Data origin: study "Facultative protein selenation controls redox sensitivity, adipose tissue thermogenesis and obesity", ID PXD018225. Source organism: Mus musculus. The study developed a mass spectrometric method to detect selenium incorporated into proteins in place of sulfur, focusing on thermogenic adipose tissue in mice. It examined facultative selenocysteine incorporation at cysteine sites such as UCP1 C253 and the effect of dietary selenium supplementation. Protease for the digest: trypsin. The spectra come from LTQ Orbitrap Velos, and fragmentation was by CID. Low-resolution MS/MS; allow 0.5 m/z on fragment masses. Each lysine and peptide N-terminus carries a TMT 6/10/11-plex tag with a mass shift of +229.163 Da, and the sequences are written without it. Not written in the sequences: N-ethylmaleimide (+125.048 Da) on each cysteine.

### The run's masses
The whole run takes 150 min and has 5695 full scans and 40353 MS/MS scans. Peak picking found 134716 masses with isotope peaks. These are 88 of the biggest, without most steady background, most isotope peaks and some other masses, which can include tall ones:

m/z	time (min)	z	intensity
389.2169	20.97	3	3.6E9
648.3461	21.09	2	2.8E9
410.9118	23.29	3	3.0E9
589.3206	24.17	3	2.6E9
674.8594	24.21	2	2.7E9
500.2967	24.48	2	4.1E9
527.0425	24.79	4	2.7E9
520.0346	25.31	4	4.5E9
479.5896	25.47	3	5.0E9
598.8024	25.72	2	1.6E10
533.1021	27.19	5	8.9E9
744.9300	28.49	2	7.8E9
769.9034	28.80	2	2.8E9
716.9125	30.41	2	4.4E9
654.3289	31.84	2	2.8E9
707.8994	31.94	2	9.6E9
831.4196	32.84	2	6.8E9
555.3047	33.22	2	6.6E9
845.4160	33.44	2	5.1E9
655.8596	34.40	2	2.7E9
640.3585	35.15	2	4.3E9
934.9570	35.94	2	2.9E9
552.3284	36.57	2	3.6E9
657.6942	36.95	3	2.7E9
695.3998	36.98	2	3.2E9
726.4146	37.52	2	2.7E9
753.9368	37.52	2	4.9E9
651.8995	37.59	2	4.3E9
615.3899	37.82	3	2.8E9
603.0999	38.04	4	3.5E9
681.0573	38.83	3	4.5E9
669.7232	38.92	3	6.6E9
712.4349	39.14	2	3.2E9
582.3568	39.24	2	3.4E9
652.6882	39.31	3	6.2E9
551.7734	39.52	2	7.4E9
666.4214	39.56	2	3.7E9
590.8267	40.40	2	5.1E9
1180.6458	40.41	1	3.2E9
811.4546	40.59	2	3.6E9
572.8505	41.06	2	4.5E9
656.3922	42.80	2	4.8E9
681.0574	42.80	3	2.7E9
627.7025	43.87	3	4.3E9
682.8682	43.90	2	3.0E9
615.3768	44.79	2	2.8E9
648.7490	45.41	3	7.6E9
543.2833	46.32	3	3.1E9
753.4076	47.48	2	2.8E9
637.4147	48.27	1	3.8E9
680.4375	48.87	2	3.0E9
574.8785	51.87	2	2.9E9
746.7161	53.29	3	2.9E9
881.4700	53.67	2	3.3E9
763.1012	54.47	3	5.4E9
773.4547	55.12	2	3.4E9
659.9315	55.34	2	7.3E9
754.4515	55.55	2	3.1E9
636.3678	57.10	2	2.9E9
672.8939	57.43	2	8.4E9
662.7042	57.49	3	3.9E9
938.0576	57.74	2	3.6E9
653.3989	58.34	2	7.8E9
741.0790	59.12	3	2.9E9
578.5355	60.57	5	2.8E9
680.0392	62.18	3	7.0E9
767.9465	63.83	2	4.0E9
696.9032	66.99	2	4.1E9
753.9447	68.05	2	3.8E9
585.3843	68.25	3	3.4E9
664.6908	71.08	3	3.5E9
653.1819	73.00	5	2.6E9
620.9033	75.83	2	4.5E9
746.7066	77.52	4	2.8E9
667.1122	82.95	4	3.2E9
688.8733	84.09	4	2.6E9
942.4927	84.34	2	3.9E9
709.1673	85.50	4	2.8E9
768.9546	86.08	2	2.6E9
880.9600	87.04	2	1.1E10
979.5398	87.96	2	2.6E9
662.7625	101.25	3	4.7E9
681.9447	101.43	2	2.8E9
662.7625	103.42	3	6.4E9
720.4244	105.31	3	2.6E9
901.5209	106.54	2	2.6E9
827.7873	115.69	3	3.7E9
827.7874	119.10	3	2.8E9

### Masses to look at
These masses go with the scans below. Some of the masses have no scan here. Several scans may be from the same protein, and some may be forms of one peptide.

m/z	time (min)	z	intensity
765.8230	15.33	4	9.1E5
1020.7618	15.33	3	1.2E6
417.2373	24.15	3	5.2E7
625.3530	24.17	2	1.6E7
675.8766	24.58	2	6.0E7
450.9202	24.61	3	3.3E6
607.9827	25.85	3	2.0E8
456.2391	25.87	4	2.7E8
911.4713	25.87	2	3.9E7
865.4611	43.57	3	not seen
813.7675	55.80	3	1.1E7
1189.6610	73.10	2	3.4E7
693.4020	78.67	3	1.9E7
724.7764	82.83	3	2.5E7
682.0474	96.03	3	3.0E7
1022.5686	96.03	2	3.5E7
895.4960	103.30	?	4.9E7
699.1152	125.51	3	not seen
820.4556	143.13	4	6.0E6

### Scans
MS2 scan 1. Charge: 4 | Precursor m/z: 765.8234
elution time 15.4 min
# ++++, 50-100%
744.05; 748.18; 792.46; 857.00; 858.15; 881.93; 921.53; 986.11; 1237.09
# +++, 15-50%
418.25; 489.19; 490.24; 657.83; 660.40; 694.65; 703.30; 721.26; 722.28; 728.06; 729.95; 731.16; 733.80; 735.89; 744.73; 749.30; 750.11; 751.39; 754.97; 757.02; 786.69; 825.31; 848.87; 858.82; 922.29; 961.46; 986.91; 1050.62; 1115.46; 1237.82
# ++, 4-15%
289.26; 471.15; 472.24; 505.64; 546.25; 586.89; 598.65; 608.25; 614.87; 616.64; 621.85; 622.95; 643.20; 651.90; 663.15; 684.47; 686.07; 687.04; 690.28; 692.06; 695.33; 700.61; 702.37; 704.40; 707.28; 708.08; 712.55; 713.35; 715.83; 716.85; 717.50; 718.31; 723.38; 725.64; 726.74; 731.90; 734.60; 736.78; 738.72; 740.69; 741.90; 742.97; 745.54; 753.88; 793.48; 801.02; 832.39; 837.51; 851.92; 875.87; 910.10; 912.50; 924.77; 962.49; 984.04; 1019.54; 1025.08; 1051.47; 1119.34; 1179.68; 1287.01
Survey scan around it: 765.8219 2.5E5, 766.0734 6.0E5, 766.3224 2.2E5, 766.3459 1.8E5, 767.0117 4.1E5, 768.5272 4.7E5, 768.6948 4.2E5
Matches:
- EEAHGEQGEEEEEEEEEEDVAENR	0.99
From: Nischarin (Nisch, Q80TM9)
Fragment assignments: {"y2+": 289.26, "y3+": 418.25, "y4+": 489.19, "y4+ iso1": 490.24, "b7++": 505.64, "b9++": 598.65, "y6+": 703.30, "b11++": 728.06, "b12++": 792.46, "y7+": 832.39, "b13++": 857.00, "b14-H2O++": 912.50, "b14++": 921.53, "y8+": 961.46, "y8+ iso1": 962.49, "b15++": 986.11, "b16++": 1050.62, "b19++": 1237.09}

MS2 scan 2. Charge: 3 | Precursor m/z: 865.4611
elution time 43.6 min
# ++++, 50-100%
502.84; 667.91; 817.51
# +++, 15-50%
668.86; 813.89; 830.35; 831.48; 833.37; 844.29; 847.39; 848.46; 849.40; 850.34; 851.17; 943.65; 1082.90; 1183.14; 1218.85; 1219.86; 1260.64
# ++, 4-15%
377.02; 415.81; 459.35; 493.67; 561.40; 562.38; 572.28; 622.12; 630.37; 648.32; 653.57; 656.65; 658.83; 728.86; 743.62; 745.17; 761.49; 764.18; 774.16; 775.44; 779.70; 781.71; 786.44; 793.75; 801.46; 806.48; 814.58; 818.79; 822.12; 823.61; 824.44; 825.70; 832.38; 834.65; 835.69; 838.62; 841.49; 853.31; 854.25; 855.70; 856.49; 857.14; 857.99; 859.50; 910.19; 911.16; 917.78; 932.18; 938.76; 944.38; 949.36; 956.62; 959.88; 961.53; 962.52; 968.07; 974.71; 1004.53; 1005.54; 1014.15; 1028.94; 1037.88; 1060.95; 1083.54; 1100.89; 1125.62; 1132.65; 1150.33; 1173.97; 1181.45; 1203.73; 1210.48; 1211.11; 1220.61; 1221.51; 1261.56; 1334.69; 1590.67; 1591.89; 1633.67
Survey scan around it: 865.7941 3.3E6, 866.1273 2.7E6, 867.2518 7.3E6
Matches:
- TVMSLSLPSDGTGDSSPGSGKR	0.99
From: G protein-regulated inducer of neurite outgrowth 3 (Gprin3, Q8BWS5)
Fragment assignments: {"y6++": 415.81, "y7++": 459.35, "y8++": 502.84, "b3+": 561.40, "b4+": 648.32, "y12++": 667.91, "b5+": 761.49, "y15++": 817.51, "b6+": 848.46, "y17++": 917.78, "b7+": 961.53, "b7+ iso1": 962.52, "y8+": 1004.53, "y8+ iso1": 1005.54, "y20++": 1082.90, "y21++": 1132.65, "b21++": 1210.48, "b10+": 1260.64, "b10+ iso1": 1261.56, "y12+": 1334.69, "b14+": 1590.67, "y15+": 1633.67}

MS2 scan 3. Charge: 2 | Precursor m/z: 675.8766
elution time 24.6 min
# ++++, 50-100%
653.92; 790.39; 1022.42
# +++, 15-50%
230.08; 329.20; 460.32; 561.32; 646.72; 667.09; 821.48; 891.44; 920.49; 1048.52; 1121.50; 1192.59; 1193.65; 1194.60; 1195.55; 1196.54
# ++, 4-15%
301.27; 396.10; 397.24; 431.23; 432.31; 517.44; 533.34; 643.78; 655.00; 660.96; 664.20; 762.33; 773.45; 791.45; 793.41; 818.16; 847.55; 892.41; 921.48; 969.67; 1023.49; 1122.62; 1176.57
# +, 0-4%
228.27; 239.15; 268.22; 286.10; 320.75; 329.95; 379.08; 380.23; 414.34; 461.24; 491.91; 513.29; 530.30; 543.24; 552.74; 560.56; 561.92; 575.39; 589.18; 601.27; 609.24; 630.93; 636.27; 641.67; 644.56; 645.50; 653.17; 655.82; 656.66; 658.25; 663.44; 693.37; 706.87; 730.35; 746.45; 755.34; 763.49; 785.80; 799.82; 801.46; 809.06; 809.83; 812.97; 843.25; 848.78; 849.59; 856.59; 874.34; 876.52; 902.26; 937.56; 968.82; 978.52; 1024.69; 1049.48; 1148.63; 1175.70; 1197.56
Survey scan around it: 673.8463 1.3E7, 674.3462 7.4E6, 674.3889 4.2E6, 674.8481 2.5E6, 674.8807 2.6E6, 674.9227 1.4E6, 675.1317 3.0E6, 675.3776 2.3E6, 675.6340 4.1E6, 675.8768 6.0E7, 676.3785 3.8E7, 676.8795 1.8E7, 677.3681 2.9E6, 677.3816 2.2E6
Matches:
- VMTPYVQQR	0.99
From: Membrane progesterone receptor epsilon (Paqr9, Q6TCG2)
Fragment assignments: {"y2-NH3+": 286.10, "a1+": 301.27, "b1+": 329.20, "y3+": 431.23, "b2+": 460.32, "b2+ iso1": 461.24, "y4+": 530.30, "a3+": 533.34, "b3-H2O+": 543.24, "b3+": 561.32, "p-H2O++": 667.09, "y6-NH3+": 773.45, "y6+": 790.39, "y6+ iso1": 791.45, "a5+": 793.41, "b5+": 821.48, "y7+": 891.44, "y7+ iso1": 892.41, "b6+": 920.49, "b6+ iso1": 921.48, "y8+": 1022.42, "y8+ iso1": 1023.49, "b7+": 1048.52, "b7+ iso1": 1049.48, "a8+": 1148.63, "b8+": 1176.57}

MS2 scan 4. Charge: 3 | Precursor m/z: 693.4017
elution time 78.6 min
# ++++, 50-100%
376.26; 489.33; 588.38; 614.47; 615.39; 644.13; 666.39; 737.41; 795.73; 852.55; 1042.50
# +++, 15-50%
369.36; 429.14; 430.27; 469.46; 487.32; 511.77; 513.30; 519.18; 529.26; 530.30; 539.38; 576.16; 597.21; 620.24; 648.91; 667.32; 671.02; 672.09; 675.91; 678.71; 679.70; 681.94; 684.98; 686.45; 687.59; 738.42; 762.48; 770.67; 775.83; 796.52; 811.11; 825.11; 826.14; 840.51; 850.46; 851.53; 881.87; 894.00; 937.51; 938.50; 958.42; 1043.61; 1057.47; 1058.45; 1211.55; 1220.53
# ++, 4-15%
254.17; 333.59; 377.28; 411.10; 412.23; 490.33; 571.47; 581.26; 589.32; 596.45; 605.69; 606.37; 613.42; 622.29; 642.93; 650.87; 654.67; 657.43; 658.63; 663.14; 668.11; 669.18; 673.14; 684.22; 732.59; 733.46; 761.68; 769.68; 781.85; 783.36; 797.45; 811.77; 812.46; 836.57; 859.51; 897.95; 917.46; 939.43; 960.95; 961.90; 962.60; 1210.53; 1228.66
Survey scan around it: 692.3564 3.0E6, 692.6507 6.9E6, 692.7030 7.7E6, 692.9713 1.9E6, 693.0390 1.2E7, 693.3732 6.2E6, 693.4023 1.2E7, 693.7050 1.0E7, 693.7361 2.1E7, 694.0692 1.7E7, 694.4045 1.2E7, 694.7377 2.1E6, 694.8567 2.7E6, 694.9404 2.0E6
Matches:
- GLLTPESDVSIAHVLAAR	0.99
From: Family with sequence similarity 98, member C (Fam98c, E9PYD1)
Fragment assignments: {"y7++": 369.36, "y4+": 430.27, "y9++": 469.46, "b3+": 513.30, "y10++": 519.18, "y5+": 529.26, "b9++": 571.47, "b4+": 614.47, "y6+": 666.39, "y6+ iso1": 667.32, "p-H2O+++": 687.59, "y7+": 737.41, "y7+ iso1": 738.42, "b13++": 775.83, "y15++": 783.36, "a6+": 812.46, "b14++": 825.11, "b6+": 840.51, "y8+": 850.46, "b16++": 917.46, "y9+": 937.51, "b8+": 1042.50, "b8+ iso1": 1043.61, "b10+": 1228.66}

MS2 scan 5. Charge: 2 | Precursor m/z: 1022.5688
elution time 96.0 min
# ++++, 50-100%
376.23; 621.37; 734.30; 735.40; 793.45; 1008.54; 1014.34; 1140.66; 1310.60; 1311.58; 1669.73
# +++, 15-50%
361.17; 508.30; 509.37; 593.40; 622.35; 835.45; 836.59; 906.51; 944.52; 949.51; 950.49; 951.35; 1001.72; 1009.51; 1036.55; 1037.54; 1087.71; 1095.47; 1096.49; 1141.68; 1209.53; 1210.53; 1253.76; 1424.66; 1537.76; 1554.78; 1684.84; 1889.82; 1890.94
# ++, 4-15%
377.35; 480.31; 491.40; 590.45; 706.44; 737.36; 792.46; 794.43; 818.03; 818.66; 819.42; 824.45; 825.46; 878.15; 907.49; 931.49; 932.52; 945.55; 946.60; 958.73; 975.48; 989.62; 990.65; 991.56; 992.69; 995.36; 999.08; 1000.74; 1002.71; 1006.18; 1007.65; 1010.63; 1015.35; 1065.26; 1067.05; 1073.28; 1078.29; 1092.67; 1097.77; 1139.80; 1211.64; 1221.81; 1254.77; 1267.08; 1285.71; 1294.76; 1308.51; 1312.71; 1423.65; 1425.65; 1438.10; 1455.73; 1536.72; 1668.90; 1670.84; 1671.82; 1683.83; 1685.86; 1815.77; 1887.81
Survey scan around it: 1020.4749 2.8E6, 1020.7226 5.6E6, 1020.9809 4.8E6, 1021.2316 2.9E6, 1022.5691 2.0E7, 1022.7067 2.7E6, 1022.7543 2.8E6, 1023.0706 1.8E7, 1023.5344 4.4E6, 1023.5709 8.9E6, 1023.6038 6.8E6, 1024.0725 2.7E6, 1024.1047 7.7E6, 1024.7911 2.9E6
Matches:
- MFLITNSPSSFVDK	0.99
From: 5'-nucleotidase domain-containing protein 3 (Nt5dc3, Q3UHB1)
Fragment assignments: {"b1+": 361.17, "y1+": 376.23, "y1+ iso1": 377.35, "a2+": 480.31, "y2+": 491.40, "b2+": 508.30, "y3+": 590.45, "a3+": 593.40, "b3+": 621.37, "a4+": 706.44, "b4+": 734.30, "y4+": 737.36, "y5+": 824.45, "b5+": 835.45, "b6-H2O+": 931.49, "b6-NH3+": 932.52, "b6+": 949.51, "y7+": 1008.54, "y7+ iso1": 1009.51, "p-NH3++": 1014.34, "b7+": 1036.55, "y8+": 1095.47, "y9+": 1209.53, "y10+": 1310.60, "y11+": 1423.65, "y12+ or b12-NH3+": 1536.72, "b13+": 1668.90, "y13+": 1683.83}

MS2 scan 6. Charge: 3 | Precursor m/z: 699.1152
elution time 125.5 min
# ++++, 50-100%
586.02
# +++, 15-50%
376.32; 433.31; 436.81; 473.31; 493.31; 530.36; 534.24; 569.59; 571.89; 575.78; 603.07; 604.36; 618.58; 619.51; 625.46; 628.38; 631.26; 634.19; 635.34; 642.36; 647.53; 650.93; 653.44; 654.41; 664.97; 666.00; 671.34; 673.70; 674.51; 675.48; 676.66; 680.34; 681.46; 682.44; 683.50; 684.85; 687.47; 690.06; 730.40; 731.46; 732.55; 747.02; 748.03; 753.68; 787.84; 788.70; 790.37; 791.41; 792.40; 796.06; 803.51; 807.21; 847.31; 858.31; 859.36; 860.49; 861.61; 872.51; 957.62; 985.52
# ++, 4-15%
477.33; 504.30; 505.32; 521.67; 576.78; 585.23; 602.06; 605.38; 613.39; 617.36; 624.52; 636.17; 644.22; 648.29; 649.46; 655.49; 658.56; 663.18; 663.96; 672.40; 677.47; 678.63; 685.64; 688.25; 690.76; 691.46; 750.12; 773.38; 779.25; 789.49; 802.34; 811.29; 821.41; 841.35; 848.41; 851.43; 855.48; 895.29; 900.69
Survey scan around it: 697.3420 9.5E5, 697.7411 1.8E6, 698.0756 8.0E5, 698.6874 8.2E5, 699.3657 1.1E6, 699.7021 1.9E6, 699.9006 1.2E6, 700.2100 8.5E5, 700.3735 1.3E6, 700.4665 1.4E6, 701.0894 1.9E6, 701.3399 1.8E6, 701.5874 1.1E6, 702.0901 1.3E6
Matches: no reliable match

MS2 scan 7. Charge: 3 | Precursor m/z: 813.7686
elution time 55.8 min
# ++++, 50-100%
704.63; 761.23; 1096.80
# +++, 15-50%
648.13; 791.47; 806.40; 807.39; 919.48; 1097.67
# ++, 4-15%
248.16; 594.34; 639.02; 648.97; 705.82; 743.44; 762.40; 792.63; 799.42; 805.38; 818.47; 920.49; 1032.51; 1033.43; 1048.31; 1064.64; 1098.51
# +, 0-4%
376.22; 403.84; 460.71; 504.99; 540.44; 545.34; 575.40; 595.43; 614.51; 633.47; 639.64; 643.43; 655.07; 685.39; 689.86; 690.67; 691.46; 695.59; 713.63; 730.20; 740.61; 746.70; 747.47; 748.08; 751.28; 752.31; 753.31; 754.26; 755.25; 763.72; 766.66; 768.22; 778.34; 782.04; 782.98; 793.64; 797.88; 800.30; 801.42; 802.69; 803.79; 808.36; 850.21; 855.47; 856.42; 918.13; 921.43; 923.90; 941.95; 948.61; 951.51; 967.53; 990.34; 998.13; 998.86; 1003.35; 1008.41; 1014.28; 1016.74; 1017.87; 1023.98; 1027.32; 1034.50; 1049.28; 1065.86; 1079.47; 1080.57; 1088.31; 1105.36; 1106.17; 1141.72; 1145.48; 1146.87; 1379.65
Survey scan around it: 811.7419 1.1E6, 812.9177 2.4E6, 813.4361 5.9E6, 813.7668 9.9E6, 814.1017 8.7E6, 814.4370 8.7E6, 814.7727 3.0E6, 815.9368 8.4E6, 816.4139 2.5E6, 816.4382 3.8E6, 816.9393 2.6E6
Matches:
- HCASPSAASQLILPDSMK	0.99
From: SEC24 homolog D, COPII coat complex component (Sec24d, Q6NXL1)
Fragment assignments: {"y1+": 376.22, "y3+": 594.34, "b10-H2O++": 639.02, "b10++": 648.13, "b11++": 704.63, "b4+": 753.31, "b12++": 761.23, "y5+": 806.40, "y5+ iso1": 807.39, "y6+": 919.48, "y6+ iso1": 920.49, "b7+": 1008.41, "y7+ or b17++": 1032.51, "b8+": 1079.47, "b8+ iso1": 1080.57}

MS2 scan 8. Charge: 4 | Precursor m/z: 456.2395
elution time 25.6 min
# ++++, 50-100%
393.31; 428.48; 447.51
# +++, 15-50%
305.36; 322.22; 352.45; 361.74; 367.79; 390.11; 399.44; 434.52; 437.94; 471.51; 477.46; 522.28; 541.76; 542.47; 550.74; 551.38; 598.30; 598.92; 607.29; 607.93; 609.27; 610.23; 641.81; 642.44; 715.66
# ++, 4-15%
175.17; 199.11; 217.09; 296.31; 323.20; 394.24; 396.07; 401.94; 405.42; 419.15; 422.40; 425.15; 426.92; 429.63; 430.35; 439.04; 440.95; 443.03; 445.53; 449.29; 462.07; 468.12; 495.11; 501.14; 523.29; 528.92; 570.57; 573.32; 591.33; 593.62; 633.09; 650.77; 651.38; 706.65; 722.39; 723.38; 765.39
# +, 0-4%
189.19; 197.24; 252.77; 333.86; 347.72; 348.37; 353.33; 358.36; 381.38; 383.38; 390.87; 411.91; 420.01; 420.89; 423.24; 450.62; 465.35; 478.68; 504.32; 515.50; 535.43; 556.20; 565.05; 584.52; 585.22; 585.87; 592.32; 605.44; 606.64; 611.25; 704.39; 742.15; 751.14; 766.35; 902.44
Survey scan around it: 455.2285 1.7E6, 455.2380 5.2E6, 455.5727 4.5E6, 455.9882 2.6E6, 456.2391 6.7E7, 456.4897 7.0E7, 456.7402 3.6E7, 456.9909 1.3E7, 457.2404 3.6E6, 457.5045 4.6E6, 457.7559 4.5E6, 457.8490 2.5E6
Matches:
- VCHAHPTLSEAFR	0.99
From: Dihydrolipoyl dehydrogenase, mitochondrial (Dld, O08749)
Fragment assignments: {"y1+": 175.17, "y2+": 322.22, "y6++": 361.74, "b7+++": 367.79, "y3+": 393.31, "y3+ iso1": 394.24, "b8+++": 405.42, "b9+++": 434.52, "b10+++": 477.46, "b11+++": 501.14, "y4+": 522.28, "y4+ iso1": 523.29, "b7-H2O++": 541.76, "b7++": 550.74, "b8-H2O++": 598.30, "b8++": 607.29, "y5+": 609.27, "y5+ iso1": 610.23, "b9-H2O++": 641.81, "b9++": 650.77, "b10-H2O++": 706.65, "b10++": 715.66, "y6+": 722.39, "y6+ iso1": 723.38, "b4+": 765.39, "b4+ iso1": 766.35}

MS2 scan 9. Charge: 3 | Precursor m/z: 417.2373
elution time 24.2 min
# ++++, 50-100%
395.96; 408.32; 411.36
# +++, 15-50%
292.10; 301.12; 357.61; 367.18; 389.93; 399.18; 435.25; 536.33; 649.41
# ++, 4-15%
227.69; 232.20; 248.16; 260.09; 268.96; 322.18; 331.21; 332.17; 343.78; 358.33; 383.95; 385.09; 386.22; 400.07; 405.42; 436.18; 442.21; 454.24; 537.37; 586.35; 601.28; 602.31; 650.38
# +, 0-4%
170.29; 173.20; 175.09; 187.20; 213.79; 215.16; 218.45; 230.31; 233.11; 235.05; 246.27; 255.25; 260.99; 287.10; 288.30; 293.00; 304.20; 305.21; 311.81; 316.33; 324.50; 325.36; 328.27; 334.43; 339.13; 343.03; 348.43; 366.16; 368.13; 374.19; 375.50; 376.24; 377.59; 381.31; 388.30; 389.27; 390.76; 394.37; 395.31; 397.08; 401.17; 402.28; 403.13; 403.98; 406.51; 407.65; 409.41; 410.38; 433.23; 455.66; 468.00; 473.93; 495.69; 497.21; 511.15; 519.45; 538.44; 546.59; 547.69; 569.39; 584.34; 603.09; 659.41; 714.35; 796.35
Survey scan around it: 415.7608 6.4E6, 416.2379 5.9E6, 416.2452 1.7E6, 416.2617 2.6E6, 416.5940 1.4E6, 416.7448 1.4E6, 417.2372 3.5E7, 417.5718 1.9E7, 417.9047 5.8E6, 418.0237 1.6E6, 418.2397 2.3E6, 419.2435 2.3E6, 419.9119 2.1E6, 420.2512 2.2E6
Matches:
- HSM[Oxidation]LTIFR	0.99
From: 1-acyl-sn-glycerol-3-phosphate acyltransferase alpha (Agpat1, O35083)
Fragment assignments: {"y1+": 175.09, "y4-NH3++ or y4-H2O++": 260.09, "b3-H2O++": 292.10, "b3++": 301.12, "y2+": 322.18, "b4++": 357.61, "b1+": 367.18, "b1+ iso1": 368.13, "y6++ or b5-H2O++": 399.18, "b5++": 408.32, "p-H2O+++": 411.36, "y3+": 435.25, "y7++": 442.21, "b2+": 454.24, "y4+": 536.33, "y4+ iso1": 537.37, "b3+": 601.28, "y5+": 649.41, "y5+ iso1": 650.38, "b4+": 714.35}

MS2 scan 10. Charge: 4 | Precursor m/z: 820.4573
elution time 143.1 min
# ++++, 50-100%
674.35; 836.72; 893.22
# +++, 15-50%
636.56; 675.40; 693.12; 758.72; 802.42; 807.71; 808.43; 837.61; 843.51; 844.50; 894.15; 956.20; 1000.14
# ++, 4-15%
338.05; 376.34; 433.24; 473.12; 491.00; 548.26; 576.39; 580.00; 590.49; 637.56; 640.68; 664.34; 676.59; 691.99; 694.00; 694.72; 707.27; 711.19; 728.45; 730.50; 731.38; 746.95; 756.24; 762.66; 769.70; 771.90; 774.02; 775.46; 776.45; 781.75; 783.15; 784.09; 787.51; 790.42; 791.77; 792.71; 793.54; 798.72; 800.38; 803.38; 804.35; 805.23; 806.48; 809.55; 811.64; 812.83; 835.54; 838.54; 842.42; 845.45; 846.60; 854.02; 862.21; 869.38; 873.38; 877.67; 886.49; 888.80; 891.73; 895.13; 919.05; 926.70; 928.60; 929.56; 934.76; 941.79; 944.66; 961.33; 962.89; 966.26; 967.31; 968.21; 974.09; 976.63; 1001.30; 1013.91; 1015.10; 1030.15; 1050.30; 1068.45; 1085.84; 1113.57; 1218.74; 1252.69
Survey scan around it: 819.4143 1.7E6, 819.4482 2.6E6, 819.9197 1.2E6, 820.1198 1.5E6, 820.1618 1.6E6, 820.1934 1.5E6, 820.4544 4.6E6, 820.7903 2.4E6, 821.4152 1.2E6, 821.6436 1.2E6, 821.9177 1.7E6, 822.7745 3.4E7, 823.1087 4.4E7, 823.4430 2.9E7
Matches: none found

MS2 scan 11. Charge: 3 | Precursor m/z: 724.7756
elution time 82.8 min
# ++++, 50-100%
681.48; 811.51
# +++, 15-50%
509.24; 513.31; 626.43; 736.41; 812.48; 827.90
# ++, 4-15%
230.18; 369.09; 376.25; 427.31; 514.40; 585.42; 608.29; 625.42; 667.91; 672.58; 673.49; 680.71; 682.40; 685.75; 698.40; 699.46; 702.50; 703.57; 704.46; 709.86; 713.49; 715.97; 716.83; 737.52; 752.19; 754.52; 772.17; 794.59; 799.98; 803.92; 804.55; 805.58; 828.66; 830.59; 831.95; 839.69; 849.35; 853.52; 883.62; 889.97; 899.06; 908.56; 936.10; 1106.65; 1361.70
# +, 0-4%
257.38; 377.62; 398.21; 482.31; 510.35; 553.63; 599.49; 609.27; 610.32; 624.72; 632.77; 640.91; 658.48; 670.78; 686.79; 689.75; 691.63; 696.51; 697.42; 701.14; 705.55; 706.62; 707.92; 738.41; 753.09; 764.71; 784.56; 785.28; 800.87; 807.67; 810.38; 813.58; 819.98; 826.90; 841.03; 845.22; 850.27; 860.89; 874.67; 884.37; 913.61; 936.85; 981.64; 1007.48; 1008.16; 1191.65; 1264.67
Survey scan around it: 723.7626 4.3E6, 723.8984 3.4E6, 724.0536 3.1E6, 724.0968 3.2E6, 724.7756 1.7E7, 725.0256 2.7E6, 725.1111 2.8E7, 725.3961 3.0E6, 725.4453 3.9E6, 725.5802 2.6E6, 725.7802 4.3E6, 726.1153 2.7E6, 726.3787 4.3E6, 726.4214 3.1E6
Matches:
- VQQLLPPWQVQIHK	0.99
From: V-type proton ATPase subunit a (Tcirg1, Q91W06)
Fragment assignments: {"y1+": 376.25, "y2+": 513.31, "y2+ iso1": 514.40, "b3+": 585.42, "y3+": 626.43, "y9++": 681.48, "b4+": 698.40, "b4+ iso1": 699.46, "b10++": 709.86, "y4-H2O+": 736.41, "y4-H2O+ iso1": 737.52, "y4+": 754.52, "b5+": 811.51, "b5+ iso1": 812.48, "y5+": 853.52, "b13-H2O++": 889.97, "b13++": 899.06, "b6+": 908.56, "y6+": 981.64, "b8+": 1191.65, "y8+": 1264.67, "y9+": 1361.70}

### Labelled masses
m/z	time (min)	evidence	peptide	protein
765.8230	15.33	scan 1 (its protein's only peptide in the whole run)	EEAHGEQGEEEEEEEEEEDVAENR	Nisch (rests on one peptide)
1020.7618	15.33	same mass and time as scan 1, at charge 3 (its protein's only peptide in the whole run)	EEAHGEQGEEEEEEEEEEDVAENR	Nisch (rests on one peptide)
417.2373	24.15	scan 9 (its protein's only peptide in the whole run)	HSM[Oxidation]LTIFR	Agpat1 (rests on one peptide)
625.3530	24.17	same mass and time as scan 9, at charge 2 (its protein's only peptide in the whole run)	HSM[Oxidation]LTIFR	Agpat1 (rests on one peptide)
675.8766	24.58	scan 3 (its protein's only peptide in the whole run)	VMTPYVQQR	Paqr9 (rests on one peptide)
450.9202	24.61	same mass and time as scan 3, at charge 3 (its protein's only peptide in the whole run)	VMTPYVQQR	Paqr9 (rests on one peptide)
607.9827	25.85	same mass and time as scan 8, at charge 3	VCHAHPTLSEAFR	Dld
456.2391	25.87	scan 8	VCHAHPTLSEAFR	Dld
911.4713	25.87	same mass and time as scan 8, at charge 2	VCHAHPTLSEAFR	Dld
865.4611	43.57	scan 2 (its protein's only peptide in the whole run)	TVMSLSLPSDGTGDSSPGSGKR	Gprin3 (rests on one peptide)
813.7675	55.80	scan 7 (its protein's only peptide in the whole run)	HCASPSAASQLILPDSMK	Sec24d (rests on one peptide)
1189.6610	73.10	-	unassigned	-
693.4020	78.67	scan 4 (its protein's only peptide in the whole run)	GLLTPESDVSIAHVLAAR	Fam98c (rests on one peptide)
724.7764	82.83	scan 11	VQQLLPPWQVQIHK	Tcirg1
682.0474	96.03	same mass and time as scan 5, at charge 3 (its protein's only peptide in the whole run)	MFLITNSPSSFVDK	Nt5dc3 (rests on one peptide)
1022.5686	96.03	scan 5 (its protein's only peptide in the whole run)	MFLITNSPSSFVDK	Nt5dc3 (rests on one peptide)
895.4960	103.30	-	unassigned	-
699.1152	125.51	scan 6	unassigned	-
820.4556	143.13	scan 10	unassigned	-